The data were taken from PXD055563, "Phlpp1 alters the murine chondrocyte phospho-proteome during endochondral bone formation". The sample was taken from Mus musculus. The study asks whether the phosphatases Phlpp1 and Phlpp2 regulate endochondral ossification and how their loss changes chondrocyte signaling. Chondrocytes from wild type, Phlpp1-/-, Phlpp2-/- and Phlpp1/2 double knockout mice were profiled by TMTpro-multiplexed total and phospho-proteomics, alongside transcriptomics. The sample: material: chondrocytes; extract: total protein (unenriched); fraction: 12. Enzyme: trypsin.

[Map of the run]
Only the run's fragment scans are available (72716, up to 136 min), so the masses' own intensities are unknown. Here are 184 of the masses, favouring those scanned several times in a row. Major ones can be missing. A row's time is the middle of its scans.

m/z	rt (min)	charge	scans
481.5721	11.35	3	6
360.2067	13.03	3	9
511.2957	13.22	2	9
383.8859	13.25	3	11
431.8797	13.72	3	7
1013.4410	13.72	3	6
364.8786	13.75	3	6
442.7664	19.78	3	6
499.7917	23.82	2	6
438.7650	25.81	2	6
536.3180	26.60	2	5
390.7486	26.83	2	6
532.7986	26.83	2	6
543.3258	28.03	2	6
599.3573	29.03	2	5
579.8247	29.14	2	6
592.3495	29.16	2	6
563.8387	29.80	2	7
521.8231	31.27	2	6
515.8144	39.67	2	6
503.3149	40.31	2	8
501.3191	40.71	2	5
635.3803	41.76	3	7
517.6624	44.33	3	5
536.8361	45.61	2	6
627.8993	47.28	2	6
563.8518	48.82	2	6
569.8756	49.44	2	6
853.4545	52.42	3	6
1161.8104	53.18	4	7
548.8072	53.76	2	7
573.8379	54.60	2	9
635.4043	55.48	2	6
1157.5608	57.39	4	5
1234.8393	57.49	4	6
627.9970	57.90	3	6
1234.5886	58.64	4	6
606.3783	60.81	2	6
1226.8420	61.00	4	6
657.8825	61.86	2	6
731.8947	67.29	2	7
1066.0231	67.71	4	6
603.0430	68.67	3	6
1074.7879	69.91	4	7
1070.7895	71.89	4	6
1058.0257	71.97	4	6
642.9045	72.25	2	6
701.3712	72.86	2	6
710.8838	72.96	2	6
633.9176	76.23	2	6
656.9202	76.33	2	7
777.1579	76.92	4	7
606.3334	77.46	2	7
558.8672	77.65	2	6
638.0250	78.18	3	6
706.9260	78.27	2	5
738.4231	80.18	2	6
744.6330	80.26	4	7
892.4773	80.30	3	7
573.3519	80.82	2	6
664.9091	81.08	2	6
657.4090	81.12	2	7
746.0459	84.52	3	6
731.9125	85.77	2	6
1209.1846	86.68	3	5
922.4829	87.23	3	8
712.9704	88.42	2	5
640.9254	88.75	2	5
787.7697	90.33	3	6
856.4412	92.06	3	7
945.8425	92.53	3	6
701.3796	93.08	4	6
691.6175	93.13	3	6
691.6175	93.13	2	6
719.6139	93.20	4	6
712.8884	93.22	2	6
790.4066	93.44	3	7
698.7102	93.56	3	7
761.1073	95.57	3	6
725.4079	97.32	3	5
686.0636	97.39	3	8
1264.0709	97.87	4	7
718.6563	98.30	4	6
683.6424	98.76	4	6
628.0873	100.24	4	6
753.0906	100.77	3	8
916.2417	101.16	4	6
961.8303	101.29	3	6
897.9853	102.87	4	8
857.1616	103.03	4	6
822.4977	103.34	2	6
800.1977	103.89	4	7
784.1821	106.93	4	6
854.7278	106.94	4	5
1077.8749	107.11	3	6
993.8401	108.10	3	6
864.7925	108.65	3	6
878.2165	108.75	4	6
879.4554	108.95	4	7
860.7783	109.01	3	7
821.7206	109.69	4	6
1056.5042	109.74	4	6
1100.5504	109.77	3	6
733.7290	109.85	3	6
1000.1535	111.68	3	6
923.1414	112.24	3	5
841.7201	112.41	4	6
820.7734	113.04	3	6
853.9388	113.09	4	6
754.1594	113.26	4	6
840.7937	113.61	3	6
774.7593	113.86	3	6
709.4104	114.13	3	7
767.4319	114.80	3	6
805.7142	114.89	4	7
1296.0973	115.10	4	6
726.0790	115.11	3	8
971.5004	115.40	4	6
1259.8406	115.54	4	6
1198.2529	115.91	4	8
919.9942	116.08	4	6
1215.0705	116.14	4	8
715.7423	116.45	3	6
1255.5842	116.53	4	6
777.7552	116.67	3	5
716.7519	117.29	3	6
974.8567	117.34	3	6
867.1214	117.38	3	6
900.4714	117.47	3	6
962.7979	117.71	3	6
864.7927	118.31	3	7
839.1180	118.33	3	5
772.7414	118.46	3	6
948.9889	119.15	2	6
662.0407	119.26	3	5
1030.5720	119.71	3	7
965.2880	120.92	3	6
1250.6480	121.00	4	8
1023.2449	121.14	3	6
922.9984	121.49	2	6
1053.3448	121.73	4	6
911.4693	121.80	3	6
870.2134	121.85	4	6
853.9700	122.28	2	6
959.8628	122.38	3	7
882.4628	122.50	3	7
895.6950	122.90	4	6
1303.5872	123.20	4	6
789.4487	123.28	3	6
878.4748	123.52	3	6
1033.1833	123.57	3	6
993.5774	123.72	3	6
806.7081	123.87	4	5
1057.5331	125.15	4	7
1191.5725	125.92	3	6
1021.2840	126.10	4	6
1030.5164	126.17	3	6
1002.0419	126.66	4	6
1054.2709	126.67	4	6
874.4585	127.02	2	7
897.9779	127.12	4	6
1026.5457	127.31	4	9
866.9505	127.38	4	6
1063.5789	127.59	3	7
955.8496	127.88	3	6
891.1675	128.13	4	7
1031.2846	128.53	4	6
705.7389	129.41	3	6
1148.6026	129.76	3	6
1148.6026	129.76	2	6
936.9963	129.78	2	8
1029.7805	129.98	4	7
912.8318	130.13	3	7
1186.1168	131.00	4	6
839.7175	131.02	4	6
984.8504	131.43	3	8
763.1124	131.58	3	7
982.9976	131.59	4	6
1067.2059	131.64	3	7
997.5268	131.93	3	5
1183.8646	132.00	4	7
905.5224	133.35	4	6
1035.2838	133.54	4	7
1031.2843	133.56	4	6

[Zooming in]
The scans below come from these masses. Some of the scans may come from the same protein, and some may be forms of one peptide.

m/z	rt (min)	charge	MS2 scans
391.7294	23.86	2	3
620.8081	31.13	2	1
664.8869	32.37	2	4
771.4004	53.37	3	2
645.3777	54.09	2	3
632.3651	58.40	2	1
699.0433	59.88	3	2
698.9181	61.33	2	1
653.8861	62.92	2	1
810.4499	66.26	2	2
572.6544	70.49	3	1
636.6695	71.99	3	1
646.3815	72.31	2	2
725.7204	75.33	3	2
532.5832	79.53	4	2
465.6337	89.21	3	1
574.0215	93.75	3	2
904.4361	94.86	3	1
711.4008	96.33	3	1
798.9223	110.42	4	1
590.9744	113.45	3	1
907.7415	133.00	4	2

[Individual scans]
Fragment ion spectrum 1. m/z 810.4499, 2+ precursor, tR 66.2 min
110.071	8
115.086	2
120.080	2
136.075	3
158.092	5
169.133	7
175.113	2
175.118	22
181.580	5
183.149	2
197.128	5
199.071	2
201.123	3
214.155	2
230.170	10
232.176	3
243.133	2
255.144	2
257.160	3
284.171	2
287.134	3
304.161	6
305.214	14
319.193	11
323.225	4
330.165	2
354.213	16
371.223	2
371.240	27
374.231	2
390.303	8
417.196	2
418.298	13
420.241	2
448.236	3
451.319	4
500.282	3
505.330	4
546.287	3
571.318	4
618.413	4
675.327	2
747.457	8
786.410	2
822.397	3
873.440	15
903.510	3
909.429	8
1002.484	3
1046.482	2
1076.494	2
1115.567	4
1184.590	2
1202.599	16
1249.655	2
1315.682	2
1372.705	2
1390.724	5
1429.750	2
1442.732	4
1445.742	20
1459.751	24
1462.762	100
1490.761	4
What each peak is: y1 +R at 175.118, y3 +PV at 371.240, y4 +E at 500.282, y5 +A at 571.318, y7 +SQ at 786.410, y8 +S at 873.440, y9 +E at 1002.484, y10 +L at 1115.567, y11 +S at 1202.599, b1 +[+304.2071]-I at 418.298, b2 +S at 505.330, b3 +L at 618.413, b4 +E at 747.457, b9 at 1249.655, y1-NH3 at 158.092, y2-NH3 at 257.160, y3-NH3 at 354.213, y11-H2O at 1184.590, b6-H2O at 903.510, a1 at 390.303, int SQA at 287.134, int SLE at 330.165, int SLES at 417.196, whole tag at 305.214
Ranking:
* [+304.2071]-ISLESSQAEPVR (confidence 99%)
Protein: Proliferation marker protein Ki-67 (Mki67, E9PVX6)

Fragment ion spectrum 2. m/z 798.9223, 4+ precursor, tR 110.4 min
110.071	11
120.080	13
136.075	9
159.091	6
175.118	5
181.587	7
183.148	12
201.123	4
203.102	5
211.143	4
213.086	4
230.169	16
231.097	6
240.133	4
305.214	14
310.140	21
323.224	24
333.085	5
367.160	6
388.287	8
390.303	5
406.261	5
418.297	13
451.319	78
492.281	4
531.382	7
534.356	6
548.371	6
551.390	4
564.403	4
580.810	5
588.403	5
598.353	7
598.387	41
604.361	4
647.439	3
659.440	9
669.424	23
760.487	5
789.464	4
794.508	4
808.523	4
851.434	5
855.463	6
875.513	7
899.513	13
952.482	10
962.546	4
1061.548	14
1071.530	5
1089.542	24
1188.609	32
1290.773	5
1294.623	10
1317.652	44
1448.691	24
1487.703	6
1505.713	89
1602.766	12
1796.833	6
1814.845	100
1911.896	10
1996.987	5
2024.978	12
What each peak is: y1 +K[+304.2071] at 451.319, y2 +F at 598.387, y3 +A at 669.424, y5 +TE at 899.513, b4 at 851.434, b5 +T at 952.482, b6 +H at 1089.542, b7 +V at 1188.609, b8 +E at 1317.652, b9 +M at 1448.691, b10 +G at 1505.713, b11 +P at 1602.766, b13 +PD at 1814.845, b14 +P at 1911.896, b15 +I at 2024.978, b6-H2O at 1071.530, b10-H2O at 1487.703, b13-H2O at 1796.833, a6 at 1061.548, a15 at 1996.987, int PI-CO at 183.148, int VT at 201.123, int TE-CO at 203.102, int PI at 211.143, int PD at 213.086, int TE at 231.097, int PPD at 310.140, int GPPD at 367.160, imm H at 110.071, imm F at 120.080, imm W at 159.091, whole tag at 305.214
Ranking:
* [+304.2071]-SSWWTHVEMGPPDPILGVTEAFK[+304.2071] (confidence 99%)
Protein: Aspartate aminotransferase, mitochondrial (Got2, P05202)

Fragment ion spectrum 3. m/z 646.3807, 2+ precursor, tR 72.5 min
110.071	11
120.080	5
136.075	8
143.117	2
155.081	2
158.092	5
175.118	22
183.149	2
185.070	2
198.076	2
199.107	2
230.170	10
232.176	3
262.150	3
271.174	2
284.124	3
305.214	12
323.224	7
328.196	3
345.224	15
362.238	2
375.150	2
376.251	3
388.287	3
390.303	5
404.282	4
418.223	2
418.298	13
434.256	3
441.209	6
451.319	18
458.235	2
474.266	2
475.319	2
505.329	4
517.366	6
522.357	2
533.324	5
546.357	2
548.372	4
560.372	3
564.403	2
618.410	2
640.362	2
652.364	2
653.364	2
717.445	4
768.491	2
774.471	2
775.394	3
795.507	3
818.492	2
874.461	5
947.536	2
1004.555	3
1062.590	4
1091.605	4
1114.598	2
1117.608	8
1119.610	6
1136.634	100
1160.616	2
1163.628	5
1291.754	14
What each peak is: y1 +R at 175.118, y3 +GL at 345.224, y4 +E at 474.266, y7 +EAT at 775.394, y8 +V at 874.461, b1 +[+304.2071]-L at 418.298, b2 +V at 517.366, b4 +EA at 717.445, b5 +T at 818.492, b6 +E at 947.536, b7 +G at 1004.555, y1-NH3 at 158.092, y2-NH3 at 271.174, y3-NH3 at 328.196, a1 at 390.303, a3 at 618.410, parent at 1291.754, whole tag at 305.214
Ranking:
* [+304.2071]-LVEATEGLR (confidence 99%)
Protein: Laminin subunit beta-2 (Lamb2, Q61292)

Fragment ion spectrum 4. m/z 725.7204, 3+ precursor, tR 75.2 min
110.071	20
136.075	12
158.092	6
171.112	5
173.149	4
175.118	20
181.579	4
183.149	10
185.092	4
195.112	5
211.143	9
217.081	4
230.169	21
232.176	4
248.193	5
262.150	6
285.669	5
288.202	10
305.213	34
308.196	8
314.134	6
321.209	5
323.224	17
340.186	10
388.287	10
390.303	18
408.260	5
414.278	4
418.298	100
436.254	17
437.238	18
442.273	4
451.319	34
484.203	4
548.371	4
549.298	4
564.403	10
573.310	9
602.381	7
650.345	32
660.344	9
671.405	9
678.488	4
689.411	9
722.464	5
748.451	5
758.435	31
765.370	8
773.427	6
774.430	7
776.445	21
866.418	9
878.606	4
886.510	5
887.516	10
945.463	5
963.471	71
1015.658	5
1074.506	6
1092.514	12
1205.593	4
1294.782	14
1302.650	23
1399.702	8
What each peak is: y1 +R at 175.118, y2 +S at 262.150, y5 +SVT at 549.298, y6 +T at 650.345, y7 +D at 765.370, y8 +T at 866.418, y9 +P at 963.471, y10 +E at 1092.514, y11 +L at 1205.593, y12 +P at 1302.650, y13 +P at 1399.702, b1 +[+304.2071]-L at 418.298, b3 +PS at 602.381, b4 +S at 689.411, b5 +S at 776.445, y1-NH3 at 158.092, y9-H2O at 945.463, y10-H2O at 1074.506, b4-H2O at 671.405, b5-H2O at 758.435, a1 at 390.303, a5 at 748.451, int PL-CO at 183.149, int PS at 185.092, int PP at 195.112, int PL at 211.143, int TD at 217.081, int PPL at 308.196, int PTD at 314.134, int PLE at 340.186, int PPLE at 437.238, whole tag at 305.213
Ranking:
* [+304.2071]-LPSSSPPLEPTDTSVTSR (confidence 99%)
Protein: Proliferation marker protein Ki-67 (Mki67, E9PVX6)

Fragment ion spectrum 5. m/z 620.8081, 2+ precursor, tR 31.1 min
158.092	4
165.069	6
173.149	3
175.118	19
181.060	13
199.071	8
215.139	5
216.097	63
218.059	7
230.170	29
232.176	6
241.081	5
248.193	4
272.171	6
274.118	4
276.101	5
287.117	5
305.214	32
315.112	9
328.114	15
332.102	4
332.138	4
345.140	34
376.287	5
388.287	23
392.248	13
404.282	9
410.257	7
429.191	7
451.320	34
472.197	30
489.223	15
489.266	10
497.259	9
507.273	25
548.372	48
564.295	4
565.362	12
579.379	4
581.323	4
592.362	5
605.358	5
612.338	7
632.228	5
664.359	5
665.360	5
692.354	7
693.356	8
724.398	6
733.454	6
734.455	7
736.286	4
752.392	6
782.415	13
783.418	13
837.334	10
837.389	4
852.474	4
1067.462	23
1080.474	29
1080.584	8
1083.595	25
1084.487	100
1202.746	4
What each peak is: y1 +R at 175.118, y4 +PGC[+57.0215] at 489.223, y6 +SC[+57.0215] at 736.286, y7 +T at 837.334, b1 +[+304.2071]-V at 404.282, b3 +TS at 592.362, b4 +C[+57.0215] at 752.392, y1-NH3 at 158.092, y4-NH3 at 472.197, y5-NH3 at 632.228, a1 at 376.287, a4 at 724.398, whole tag at 305.214
Ranking:
* [+304.2071]-VTSC[+57.0215]PGC[+57.0215]R (confidence 90%)
Protein: GATOR2 complex protein MIOS (Mios, Q8VE19)

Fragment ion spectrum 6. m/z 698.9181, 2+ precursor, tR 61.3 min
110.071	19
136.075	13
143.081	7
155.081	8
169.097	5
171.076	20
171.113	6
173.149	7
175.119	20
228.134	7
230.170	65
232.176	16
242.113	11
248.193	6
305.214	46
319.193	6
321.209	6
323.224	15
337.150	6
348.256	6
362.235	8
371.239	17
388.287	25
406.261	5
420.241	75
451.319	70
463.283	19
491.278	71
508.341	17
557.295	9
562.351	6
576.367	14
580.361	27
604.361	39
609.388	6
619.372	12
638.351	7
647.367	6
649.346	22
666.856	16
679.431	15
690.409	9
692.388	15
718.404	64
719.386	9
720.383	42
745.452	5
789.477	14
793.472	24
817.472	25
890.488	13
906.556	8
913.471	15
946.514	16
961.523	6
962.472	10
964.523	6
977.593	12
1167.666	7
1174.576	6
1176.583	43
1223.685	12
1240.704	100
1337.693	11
What each peak is: y1 +K[+304.2071] at 451.319, y2 +E at 580.361, y3 +V at 679.431, y4 +N at 793.472, y5 +I at 906.556, y6 +A at 977.593, b1 +[+304.2071]-D at 420.241, b2 +A at 491.278, b3 +I at 604.361, b4 +N at 718.404, b5 +V at 817.472, b6 +E at 946.514, y2-H2O at 562.351, a2 at 463.283, a3 at 576.367, a5 at 789.477, parent-NH3²⁺ at 690.409, whole tag at 305.214
Ranking:
* [+304.2071]-DAINVEK[+304.2071] (confidence 99%)
Protein: Geranylgeranyl transferase type-2 subunit beta (Rabggtb, P53612) (or a close relative)

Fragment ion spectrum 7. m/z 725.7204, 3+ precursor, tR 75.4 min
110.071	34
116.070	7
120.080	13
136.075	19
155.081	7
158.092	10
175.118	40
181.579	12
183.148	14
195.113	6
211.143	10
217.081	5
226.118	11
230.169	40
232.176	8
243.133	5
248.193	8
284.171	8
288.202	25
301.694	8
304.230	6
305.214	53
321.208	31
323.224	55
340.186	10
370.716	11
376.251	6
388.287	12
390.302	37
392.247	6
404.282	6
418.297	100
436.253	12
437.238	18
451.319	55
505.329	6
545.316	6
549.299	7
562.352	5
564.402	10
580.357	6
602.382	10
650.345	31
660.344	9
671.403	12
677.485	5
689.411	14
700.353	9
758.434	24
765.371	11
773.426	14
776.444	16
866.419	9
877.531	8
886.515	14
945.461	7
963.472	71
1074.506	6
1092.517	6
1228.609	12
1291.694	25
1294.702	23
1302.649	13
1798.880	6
The same precursor as scan 4 and at about the same time. Recurring here: scan 4's y1, y5, y6, y7, y8, y9, y10 and y12.
What each peak is: y1 +R at 175.118, y5 at 549.299, y6 +T at 650.345, y7 +D at 765.371, y8 +T at 866.419, y9 +P at 963.472, y10 +E at 1092.517, y12 +PL at 1302.649, y13²⁺ +P at 700.353, b1 +[+304.2071]-L at 418.297, b3 +PS at 602.382, b4 +S at 689.411, b5 +S at 776.444, y1-NH3 at 158.092, y9-H2O at 945.461, y10-H2O at 1074.506, b4-H2O at 671.403, b5-H2O at 758.434, a1 at 390.302, int PLE at 340.186, int PPLE at 437.238, whole tag at 305.214
Ranking:
* [+304.2071]-LPSSSPPLEPTDTSVTSR (confidence 99%)
Protein: Proliferation marker protein Ki-67 (Mki67, E9PVX6)

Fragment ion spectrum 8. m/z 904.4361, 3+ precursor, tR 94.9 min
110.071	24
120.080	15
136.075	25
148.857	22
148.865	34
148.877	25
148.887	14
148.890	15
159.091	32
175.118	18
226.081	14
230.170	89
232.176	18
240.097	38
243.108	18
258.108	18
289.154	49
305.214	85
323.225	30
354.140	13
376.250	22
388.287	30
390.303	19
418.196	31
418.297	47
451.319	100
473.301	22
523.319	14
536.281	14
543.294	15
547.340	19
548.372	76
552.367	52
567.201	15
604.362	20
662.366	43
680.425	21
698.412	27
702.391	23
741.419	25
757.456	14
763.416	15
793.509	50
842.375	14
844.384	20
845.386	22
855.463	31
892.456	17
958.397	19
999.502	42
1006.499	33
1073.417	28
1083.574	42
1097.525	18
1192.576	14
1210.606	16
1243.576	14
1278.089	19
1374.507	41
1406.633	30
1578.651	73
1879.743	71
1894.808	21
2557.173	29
What each peak is: nothing assigned
Ranking: no confident match

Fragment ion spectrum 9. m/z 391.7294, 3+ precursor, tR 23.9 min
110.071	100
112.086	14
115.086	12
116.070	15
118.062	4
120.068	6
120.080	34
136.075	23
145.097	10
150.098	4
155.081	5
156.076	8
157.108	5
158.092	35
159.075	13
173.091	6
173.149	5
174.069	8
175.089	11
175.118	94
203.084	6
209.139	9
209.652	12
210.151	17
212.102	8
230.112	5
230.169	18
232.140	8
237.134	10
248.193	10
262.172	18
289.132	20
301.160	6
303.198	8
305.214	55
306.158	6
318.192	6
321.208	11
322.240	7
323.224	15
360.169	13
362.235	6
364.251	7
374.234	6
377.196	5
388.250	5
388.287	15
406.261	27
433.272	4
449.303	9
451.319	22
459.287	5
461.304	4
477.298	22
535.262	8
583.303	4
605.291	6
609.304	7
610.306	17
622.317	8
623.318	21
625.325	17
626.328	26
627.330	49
What each peak is: nothing assigned
Ranking: unidentified

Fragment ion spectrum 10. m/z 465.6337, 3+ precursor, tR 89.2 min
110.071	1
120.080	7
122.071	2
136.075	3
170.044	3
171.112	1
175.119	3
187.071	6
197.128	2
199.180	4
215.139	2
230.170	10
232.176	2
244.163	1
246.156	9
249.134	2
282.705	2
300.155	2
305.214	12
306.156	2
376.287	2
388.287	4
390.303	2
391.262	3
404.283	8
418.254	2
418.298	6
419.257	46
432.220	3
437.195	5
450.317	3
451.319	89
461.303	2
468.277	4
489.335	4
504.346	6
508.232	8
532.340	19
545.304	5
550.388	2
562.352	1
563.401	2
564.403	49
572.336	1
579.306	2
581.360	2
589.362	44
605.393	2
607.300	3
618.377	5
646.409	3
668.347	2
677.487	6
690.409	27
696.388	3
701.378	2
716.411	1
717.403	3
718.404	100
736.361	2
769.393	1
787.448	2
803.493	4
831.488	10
What each peak is: y1 +K[+304.2071] at 451.319, y2 +L at 564.403, y2²⁺ at 282.705, y3 +I at 677.487, b1 +[+304.2071]-N at 419.257, b2 +L at 532.340, b3 +G at 589.362, b4 +E at 718.404, b5 +I at 831.488, b3-NH3 at 572.336, b4-NH3 at 701.378, a1 at 391.262, a2 at 504.346, a4 at 690.409, a5 at 803.493, int LG at 171.112, int GE at 187.071, int LGE at 300.155, whole tag at 305.214
Ranking:
* [+304.2071]-NLGEILK[+304.2071] (confidence 50%)
* [+304.2071]-NLGEIIK[+304.2071] (confidence 50%)
Leucine and isoleucine cannot be told apart here.
Protein: Xin actin-binding repeat-containing protein 2 (Xirp2, Q4U4S6) (or a close relative)

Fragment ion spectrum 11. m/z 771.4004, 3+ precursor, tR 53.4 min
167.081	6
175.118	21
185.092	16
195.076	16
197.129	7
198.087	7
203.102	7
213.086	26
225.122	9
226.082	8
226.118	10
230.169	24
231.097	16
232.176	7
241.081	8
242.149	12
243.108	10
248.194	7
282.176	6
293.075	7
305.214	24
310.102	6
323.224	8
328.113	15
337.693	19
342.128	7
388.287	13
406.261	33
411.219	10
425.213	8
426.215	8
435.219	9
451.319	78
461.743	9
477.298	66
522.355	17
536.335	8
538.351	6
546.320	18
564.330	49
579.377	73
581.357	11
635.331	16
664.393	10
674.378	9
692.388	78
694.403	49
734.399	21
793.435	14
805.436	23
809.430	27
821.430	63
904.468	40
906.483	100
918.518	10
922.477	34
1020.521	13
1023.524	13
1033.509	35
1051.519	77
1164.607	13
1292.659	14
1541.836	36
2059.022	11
What each peak is: y1 +K[+304.2071] at 451.319, y2 +A at 522.355, y3 +G at 579.377, y4 +D at 694.403, y5 +D at 809.430, y6 +P at 906.483, y7 +N at 1020.521, b1 +[+304.2071]-T at 406.261, b2 +A at 477.298, b3 +S at 564.330, b4 +Q at 692.388, b5 +E at 821.430, b6 +T at 922.477, b7 +E at 1051.519, b8 +L at 1164.607, b9 +Q at 1292.659, b3-H2O at 546.320, b4-H2O at 674.378, b6-H2O at 904.468, b7-H2O at 1033.509, a3 at 536.335, a4 at 664.393, a5 at 793.435, a7 at 1023.524, int PD-CO at 185.092, int ET-CO at 203.102, int PD at 213.086, int ET at 231.097, int LQ at 242.149, int QN at 243.108, int PDD at 328.113, whole tag at 305.214
Ranking:
* [+304.2071]-TASQETELQNPDDGAK[+304.2071] (confidence 99%)
Protein: Proliferation marker protein Ki-67 (Mki67, E9PVX6)

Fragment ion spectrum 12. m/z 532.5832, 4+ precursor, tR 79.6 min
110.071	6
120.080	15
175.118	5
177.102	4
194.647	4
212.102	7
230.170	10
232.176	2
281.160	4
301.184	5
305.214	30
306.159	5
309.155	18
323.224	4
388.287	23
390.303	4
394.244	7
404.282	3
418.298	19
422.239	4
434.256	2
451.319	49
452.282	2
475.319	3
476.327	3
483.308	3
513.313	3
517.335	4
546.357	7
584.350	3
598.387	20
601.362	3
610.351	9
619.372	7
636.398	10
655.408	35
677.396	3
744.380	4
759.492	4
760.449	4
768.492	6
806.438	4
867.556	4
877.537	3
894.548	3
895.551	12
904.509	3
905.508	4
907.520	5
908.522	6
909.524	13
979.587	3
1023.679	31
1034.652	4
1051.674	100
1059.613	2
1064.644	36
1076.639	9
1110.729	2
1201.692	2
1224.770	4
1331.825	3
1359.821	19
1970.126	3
What each peak is: y1 +K[+304.2071] at 451.319, y2 +F at 598.387, y3 +G at 655.408, y4 +I at 768.492, y6 +PN at 979.587, y7 +P at 1076.639, b1 +[+304.2071]-L at 418.298, b3 +NS at 619.372, b4 +K[+304.2071] at 1051.674, b7 +PPN at 1359.821, y7-NH3 at 1059.613, b3-H2O at 601.362, b4-NH3 at 1034.652, b4-H2O²⁺ at 517.335, a1 at 390.303, a4 at 1023.679, a7 at 1331.825, int PN at 212.102, int PPN at 309.155, int PPNI at 422.239, imm F at 120.080, whole tag at 305.214
Ranking:
* [+304.2071]-LNSK[+304.2071]PPNIGFK[+304.2071] (confidence 99%)
Protein: Developmentally-regulated GTP-binding protein 1 (Drg1, P32233)

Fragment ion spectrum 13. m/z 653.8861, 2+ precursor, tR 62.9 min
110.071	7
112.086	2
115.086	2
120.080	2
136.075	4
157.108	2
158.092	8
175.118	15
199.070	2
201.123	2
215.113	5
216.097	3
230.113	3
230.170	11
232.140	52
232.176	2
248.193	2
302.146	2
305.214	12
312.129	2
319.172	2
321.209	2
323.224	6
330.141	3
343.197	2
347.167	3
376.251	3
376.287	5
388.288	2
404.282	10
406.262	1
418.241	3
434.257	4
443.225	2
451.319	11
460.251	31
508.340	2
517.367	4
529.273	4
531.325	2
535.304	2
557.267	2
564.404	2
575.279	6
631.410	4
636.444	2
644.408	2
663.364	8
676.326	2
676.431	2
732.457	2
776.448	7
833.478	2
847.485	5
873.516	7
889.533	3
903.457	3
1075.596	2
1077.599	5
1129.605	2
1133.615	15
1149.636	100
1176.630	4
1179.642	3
What each peak is: y1 +R at 175.118, y2 +G at 232.140, y3 +S at 319.172, y4 +V at 418.241, y5 +L at 531.325, y6 +L at 644.408, y8 +TQ at 873.516, b1 +[+304.2071]-E at 434.257, b2 +T at 535.304, b3 +Q at 663.364, b4 +L at 776.448, b5 +L at 889.533, y1-H2O at 157.108, y1-NH3 at 158.092, y2-NH3 at 215.113, y3-NH3 at 302.146, a1 at 406.262, int TQL at 343.197, imm R-NH3 at 112.086, whole tag at 305.214
Ranking:
* [+304.2071]-ETQLLVSGR (confidence 99%)
Protein: Proliferation marker protein Ki-67 (Mki67, E9PVX6)

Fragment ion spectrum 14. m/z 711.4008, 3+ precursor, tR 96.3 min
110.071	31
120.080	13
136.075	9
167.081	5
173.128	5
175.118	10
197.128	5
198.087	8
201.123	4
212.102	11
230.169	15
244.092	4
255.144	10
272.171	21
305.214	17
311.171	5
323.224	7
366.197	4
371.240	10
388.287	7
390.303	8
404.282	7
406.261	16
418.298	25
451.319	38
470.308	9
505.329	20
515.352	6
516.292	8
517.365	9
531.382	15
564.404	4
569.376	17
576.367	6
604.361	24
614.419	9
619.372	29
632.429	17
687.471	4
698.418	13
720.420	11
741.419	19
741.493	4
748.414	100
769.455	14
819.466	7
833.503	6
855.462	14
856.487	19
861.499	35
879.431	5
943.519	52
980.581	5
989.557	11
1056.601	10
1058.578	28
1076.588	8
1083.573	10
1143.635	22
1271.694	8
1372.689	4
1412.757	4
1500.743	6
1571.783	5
What each peak is: y1 +R at 175.118, y2 +P at 272.171, y3 +V at 371.240, y4 +V at 470.308, y5 +V at 569.376, y6 +E at 698.418, y7 +A at 769.455, y8 +S at 856.487, y9 +S at 943.519, y10 +L at 1056.601, y11 +S at 1143.635, y12 +Q at 1271.694, b1 +[+304.2071]-T at 406.261, b2 +V at 505.329, b3 +N at 619.372, b4 +E at 748.414, b5 +L at 861.499, b6 +Q at 989.557, b7 +S at 1076.588, y2-NH3 at 255.144, y16-NH3²⁺ at 855.462, b7-H2O at 1058.578, a4 at 720.420, a5 at 833.503, int SL-CO at 173.128, int VP at 197.128, int SL at 201.123, int NE at 244.092, whole tag at 305.214
Ranking:
* [+304.2071]-TVNELQSLSSAEVVVPR (confidence 99%)
Protein: Insulin-like growth factor 2 mRNA-binding protein 3 (Igf2bp3, Q9CPN8)

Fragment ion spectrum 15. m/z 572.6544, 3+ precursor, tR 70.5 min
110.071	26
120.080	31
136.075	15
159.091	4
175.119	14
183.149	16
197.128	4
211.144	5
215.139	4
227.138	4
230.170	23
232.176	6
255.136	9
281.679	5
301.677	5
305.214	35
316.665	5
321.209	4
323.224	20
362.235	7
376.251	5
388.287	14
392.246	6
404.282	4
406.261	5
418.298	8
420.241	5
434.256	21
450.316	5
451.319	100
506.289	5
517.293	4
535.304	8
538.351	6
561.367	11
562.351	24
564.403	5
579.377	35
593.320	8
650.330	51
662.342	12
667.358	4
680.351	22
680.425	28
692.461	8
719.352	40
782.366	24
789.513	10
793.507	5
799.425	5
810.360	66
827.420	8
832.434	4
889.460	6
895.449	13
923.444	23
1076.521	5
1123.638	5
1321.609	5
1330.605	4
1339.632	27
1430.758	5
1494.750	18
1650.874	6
What each peak is: y1 +K[+304.2071] at 451.319, y2 +Q at 579.377, y3 +T at 680.425, y4 +L at 793.507, b1 +[+304.2071]-E at 434.256, b2 +T at 535.304, b3 +D at 650.330, b4 +C[+57.0215] at 810.360, b5 +L at 923.444, y2-H2O at 561.367, y2-NH3 at 562.351, y2-NH3²⁺ at 281.679, b2-H2O at 517.293, a1 at 406.261, a4 at 782.366, a5 at 895.449, int LT-H2O at 197.128, int LT at 215.139, whole tag at 305.214
Ranking:
* [+304.2071]-ETDC[+57.0215]LLTQK[+304.2071] (confidence 99%)
Protein: Poly(A) polymerase alpha (Papola, Q61183)

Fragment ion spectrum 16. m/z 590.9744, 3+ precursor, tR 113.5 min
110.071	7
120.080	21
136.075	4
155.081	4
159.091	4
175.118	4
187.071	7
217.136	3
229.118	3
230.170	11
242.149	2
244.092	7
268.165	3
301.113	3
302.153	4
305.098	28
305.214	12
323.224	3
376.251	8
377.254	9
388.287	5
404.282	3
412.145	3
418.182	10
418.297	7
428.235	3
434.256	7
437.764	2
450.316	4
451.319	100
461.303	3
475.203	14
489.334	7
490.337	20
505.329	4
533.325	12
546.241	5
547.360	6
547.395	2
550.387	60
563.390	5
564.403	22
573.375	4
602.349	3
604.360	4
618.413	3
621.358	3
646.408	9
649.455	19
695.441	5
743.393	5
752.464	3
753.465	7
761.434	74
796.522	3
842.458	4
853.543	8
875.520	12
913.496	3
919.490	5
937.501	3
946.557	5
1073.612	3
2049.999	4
What each peak is: y1 +K[+304.2071] at 451.319, y2 +V at 550.387, y3 +V at 649.455, y4 +F at 796.522, y5 +G at 853.543, b2 +[+42.0106]-MM at 305.098, b3 +L at 418.182, b4 +G at 475.203, b5 +A at 546.241, int EG at 187.071, int LGA at 242.149, int EGG at 244.092, int GGEG at 301.113, int MLG at 302.153, imm F at 120.080, whole tag at 305.214
Ranking:
* [+42.0106]-MMLGAEGGEGFVVK[+304.2071] (confidence 99%)
Protein: Heterogeneous nuclear ribonucleoprotein H (Hnrnph1, O35737)
Likely also present: [+304.2071]-EVLDIAAGMIK[+304.2071]/3 at m/z 590.02, with b2 at 533.325, y2 at 564.403, b3 at 646.408, y3 at 695.441, y4 at 752.464, b4 at 761.434, b8 at 1073.612

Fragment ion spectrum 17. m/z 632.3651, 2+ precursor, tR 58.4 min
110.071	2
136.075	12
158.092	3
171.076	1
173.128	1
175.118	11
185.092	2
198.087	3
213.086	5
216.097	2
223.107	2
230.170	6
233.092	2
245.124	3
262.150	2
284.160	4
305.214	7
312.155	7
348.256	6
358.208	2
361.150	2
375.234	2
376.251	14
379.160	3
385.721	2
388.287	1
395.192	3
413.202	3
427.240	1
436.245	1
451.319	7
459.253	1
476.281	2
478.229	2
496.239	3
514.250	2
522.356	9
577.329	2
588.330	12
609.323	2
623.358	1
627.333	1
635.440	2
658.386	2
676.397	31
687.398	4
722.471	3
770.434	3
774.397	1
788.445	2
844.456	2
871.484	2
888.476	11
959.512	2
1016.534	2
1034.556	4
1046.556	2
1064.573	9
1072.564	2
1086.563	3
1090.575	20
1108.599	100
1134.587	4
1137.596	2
What each peak is: y1 +R at 175.118, y2 +S at 262.150, y3 +L at 375.234, y4 +T at 476.281, y5 +T at 577.329, y6 +V at 676.397, y8 +PD at 888.476, b1 +[+304.2071]-A at 376.251, b3 +PD at 588.330, b4 +V at 687.398, b5 +T at 788.445, y1-NH3 at 158.092, y2-NH3 at 245.124, y3-NH3 at 358.208, y4-NH3 at 459.253, y6-H2O at 658.386, y7-NH3 at 774.397, b5-H2O at 770.434, b6-H2O at 871.484, a1 at 348.256, parent-H2O²⁺ at 623.358, int PDV at 312.155, int PDVT at 413.202, int PDVTT at 514.250, int PDVTTL at 627.333, whole tag at 305.214
Ranking:
* [+304.2071]-APDVTTLSR (confidence 99%)
Protein: Nicastrin (Ncstn, P57716)

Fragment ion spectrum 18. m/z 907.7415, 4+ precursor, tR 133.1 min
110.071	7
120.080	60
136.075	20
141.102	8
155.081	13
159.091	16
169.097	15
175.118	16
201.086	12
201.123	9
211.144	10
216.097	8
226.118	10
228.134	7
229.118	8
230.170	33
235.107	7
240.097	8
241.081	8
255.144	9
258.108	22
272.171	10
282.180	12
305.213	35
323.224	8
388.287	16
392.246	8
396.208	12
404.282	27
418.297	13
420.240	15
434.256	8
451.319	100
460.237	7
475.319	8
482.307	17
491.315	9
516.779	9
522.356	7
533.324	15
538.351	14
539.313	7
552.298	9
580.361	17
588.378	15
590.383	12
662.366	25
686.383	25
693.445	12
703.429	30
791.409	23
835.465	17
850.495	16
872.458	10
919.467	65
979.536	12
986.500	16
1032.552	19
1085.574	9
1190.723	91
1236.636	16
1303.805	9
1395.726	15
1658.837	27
What each peak is: y1 +K[+304.2071] at 451.319, y2 +H at 588.378, b1 +[+304.2071]-S at 392.246, b2 +F at 539.313, b3 +F at 686.383, b4 +W at 872.458, b5 +N at 986.500, b6 +V at 1085.574, b8-NH3 at 1236.636, int APG at 226.118, int GAE-H2O at 240.097, int GAE at 258.108, imm H at 110.071, imm F at 120.080, imm W at 159.091, whole tag at 305.213
Ranking:
* [+304.2071]-SFFWNVAPGAESAVASFVTQLAAAEALHK[+304.2071] (confidence 90%)
Protein: Nicastrin (Ncstn, P57716)

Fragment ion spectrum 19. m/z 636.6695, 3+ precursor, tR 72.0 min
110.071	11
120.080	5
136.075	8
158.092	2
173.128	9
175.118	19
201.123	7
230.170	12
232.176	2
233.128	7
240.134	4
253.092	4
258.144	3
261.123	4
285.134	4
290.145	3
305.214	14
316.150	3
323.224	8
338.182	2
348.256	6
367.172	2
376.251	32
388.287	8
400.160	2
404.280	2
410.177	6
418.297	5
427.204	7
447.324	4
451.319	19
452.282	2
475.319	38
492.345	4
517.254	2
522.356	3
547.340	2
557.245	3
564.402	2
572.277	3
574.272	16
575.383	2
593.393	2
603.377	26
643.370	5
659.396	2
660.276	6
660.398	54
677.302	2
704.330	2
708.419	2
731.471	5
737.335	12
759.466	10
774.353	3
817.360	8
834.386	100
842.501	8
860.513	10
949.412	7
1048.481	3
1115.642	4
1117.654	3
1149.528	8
What each peak is: y1 +R at 175.118, y2 +D at 290.145, y3 +H at 427.204, y4 +F at 574.272, y5 +Y at 737.335, y6 +P at 834.386, y7 +D at 949.412, y8 +V at 1048.481, y9 +T at 1149.528, b1 +[+304.2071]-A at 376.251, b2 +V at 475.319, b3 +Q at 603.377, b4 +G at 660.398, b5 +V at 759.466, b6 +T at 860.513, y1-NH3 at 158.092, y3-NH3 at 410.177, y4-NH3 at 557.245, y6-NH3 at 817.360, b4-NH3 at 643.370, b6-H2O at 842.501, a1 at 348.256, a2 at 447.324, a3 at 575.383, a5 at 731.471, int VT-CO at 173.128, int VT at 201.123, int PY-CO at 233.128, int GVT-H2O at 240.134, int HD at 253.092, int GVT at 258.144, int PY at 261.123, int FH at 285.134, int TVD at 316.150, int FHD at 400.160, int PYFHD at 660.276, imm H at 110.071, imm F at 120.080, imm Y at 136.075, whole tag at 305.214
Ranking:
* [+304.2071]-AVQGVTVDPYFHDR (confidence 99%)
Protein: GATOR2 complex protein MIOS (Mios, Q8VE19)

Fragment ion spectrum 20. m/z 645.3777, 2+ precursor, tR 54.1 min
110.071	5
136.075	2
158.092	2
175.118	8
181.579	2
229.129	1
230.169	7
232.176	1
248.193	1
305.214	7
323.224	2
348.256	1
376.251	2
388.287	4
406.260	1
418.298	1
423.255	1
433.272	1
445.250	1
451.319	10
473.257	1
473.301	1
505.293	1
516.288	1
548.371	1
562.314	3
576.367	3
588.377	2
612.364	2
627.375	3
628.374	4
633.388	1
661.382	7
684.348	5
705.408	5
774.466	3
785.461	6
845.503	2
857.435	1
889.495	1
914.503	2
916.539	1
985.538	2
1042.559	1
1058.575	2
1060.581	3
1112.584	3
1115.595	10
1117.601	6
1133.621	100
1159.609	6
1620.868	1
What each peak is: y1 +R at 175.118, y4 +AQA at 445.250, y5 +A at 516.288, y8 +GVL at 785.461, y9 +E at 914.503, b1 +[+304.2071]-A at 376.251, b2 +E at 505.293, b3 +G at 562.314, b4 +V at 661.382, b5 +L at 774.466, b6 +A at 845.503, b7 +A at 916.539, y1-NH3 at 158.092, y2-NH3 at 229.129, a1 at 348.256, a4 at 633.388, whole tag at 305.214
Ranking:
* [+304.2071]-AEGVLAAQAR (confidence 99%)
Protein: Laminin subunit beta-2 (Lamb2, Q61292)

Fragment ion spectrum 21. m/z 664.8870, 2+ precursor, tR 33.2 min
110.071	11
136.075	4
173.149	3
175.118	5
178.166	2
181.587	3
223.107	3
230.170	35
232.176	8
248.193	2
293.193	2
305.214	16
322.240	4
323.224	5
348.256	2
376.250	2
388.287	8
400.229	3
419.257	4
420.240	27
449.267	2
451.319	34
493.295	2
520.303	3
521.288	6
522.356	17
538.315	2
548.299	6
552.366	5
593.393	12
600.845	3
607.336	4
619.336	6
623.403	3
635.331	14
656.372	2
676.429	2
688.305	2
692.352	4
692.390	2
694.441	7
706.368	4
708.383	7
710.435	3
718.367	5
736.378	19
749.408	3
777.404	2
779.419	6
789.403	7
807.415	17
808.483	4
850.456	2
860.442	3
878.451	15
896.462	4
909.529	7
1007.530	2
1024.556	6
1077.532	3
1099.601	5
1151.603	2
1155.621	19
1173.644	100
What each peak is: y1 +K[+304.2071] at 451.319, y2 +A at 522.356, y3 +A at 593.393, y4 +T at 694.441, y5 +N at 808.483, y6 +T at 909.529, b1 +[+304.2071]-D at 420.240, b2 +T at 521.288, b3 +N at 635.331, b4 +T at 736.378, b5 +A at 807.415, b6 +A at 878.451, y4-H2O at 676.429, b4-H2O at 718.367, b5-H2O at 789.403, b6-H2O at 860.442, a2 at 493.295, a3 at 607.336, a4 at 708.383, a5 at 779.419, a6 at 850.456, parent-NH3²⁺ at 656.372, whole tag at 305.214
Ranking:
* [+304.2071]-DTNTAAK[+304.2071] (confidence 99%)
Protein: Serum response factor-binding protein 1 (Srfbp1, Q9CZ91)

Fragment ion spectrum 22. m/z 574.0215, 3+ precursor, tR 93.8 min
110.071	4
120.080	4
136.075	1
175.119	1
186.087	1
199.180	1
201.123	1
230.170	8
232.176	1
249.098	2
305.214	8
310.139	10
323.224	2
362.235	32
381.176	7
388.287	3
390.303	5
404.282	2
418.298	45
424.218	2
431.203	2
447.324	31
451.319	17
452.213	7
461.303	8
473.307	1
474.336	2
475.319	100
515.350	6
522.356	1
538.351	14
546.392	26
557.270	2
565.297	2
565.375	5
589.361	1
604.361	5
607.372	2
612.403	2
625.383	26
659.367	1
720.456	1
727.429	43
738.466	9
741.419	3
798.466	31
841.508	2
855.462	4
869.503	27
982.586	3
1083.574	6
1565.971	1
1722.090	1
What each peak is: y1 +K[+304.2071] at 451.319, y2 +S at 538.351, y3 +S at 625.383, y4 +L at 738.466, b1 +[+304.2071]-L at 418.298, b2 +P at 515.350, b3 +P at 612.403, b4 +D at 727.429, b5 +A at 798.466, b6 +A at 869.503, b7 +L at 982.586, y3-H2O at 607.372, y4-H2O at 720.456, a1 at 390.303, a6 at 841.508, int LS at 201.123, int PPD at 310.139, int PPDA at 381.176, int PPDAA at 452.213, int PPDAAL at 565.297, whole tag at 305.214
Ranking:
* [+304.2071]-LPPDAALLSSK[+304.2071] (confidence 99%)
Protein: TBC1 domain family member 10A (Tbc1d10a, P58802)

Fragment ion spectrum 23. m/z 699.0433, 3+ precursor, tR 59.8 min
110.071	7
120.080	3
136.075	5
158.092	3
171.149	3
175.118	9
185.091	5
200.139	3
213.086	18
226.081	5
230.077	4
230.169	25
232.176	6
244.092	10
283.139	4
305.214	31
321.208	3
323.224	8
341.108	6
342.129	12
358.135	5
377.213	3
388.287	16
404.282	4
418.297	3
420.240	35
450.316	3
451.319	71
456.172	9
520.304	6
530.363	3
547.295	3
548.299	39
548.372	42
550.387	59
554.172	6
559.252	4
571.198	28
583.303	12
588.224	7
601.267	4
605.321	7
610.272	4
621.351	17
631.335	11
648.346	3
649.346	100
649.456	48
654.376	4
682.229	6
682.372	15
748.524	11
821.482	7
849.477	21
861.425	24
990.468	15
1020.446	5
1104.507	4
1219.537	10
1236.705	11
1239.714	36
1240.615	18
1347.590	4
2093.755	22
What each peak is: y1 +K[+304.2071] at 451.319, y2 +V at 550.387, y3 +V at 649.456, y4 +V at 748.524, b1 +[+304.2071]-D at 420.240, b2 +Q at 548.299, b3 +T at 649.346, b5 +PD at 861.425, b6 +E at 990.468, b7 +N at 1104.507, b8 +D at 1219.537, b9 +Q at 1347.590, b3-H2O at 631.335, a2 at 520.304, a3 at 621.351, int PD-CO at 185.091, int PD at 213.086, int EN-H2O at 226.081, int ND at 230.077, int EN at 244.092, int PDE at 342.129, int NDQ at 358.135, int PDEN at 456.172, int PDEND at 571.198, whole tag at 305.214
Ranking:
* [+304.2071]-DQTPDENDQVVVK[+304.2071] (confidence 99%)
Protein: Insulin-like growth factor 2 mRNA-binding protein 3 (Igf2bp3, Q9CPN8)

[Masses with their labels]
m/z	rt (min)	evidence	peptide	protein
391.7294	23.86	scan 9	unknown	-
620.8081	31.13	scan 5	[+304.2071]-VTSC[+57.0215]PGC[+57.0215]R	Mios
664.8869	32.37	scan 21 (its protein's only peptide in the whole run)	[+304.2071]-DTNTAAK[+304.2071]	Srfbp1 (rests on one peptide)
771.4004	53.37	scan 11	[+304.2071]-TASQETELQNPDDGAK[+304.2071]	Mki67
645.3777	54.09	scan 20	[+304.2071]-AEGVLAAQAR	Lamb2
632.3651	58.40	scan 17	[+304.2071]-APDVTTLSR	Ncstn
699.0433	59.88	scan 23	[+304.2071]-DQTPDENDQVVVK[+304.2071]	Igf2bp3
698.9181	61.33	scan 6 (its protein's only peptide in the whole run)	[+304.2071]-DAINVEK[+304.2071]	Rabggtb (or a close relative) (rests on one peptide)
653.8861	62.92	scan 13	[+304.2071]-ETQLLVSGR	Mki67
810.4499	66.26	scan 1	[+304.2071]-ISLESSQAEPVR	Mki67
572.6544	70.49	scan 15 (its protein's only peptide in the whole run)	[+304.2071]-ETDC[+57.0215]LLTQK[+304.2071]	Papola (rests on one peptide)
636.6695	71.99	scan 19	[+304.2071]-AVQGVTVDPYFHDR	Mios
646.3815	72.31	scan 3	[+304.2071]-LVEATEGLR	Lamb2
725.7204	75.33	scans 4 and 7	[+304.2071]-LPSSSPPLEPTDTSVTSR	Mki67
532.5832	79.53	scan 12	[+304.2071]-LNSK[+304.2071]PPNIGFK[+304.2071]	Drg1
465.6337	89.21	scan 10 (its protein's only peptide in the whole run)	[+304.2071]-NLGEILK[+304.2071] (I or L uncertain)	Xirp2 (or a close relative) (rests on one peptide)
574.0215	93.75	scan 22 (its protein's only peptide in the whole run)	[+304.2071]-LPPDAALLSSK[+304.2071]	Tbc1d10a (rests on one peptide)
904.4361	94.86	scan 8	unknown	-
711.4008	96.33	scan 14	[+304.2071]-TVNELQSLSSAEVVVPR	Igf2bp3
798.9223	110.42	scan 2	[+304.2071]-SSWWTHVEMGPPDPILGVTEAFK[+304.2071]	Got2
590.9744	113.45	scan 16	[+42.0106]-MMLGAEGGEGFVVK[+304.2071]	Hnrnph1
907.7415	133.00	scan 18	[+304.2071]-SFFWNVAPGAESAVASFVTQLAAAEALHK[+304.2071]	Ncstn

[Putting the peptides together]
- Scans 1, 4, 7, 11 and 13: 4 peptides of Proliferation marker protein Ki-67 (Mki67, E9PVX6). These scans cover residues 263-271, 2299-2310, 2421-2438 and 3059-3074 of its 3177 residues.
- Scans 3 and 20: 2 peptides of Laminin subunit beta-2 (Lamb2, Q61292). These scans cover residues 1259-1267 and 1722-1731 of its 1799 residues.
- Scans 5 and 19: 2 peptides of GATOR2 complex protein MIOS (Mios, Q8VE19). These scans cover residues 226-239 and 772-779 of its 875 residues.
- Scans 14 and 23: 2 peptides of Insulin-like growth factor 2 mRNA-binding protein 3 (Igf2bp3, Q9CPN8). These scans cover residues 509-538 of its 579 residues.
- Scans 17 and 18: 2 peptides of Nicastrin (Ncstn, P57716). These scans cover residues 285-322 of its 708 residues.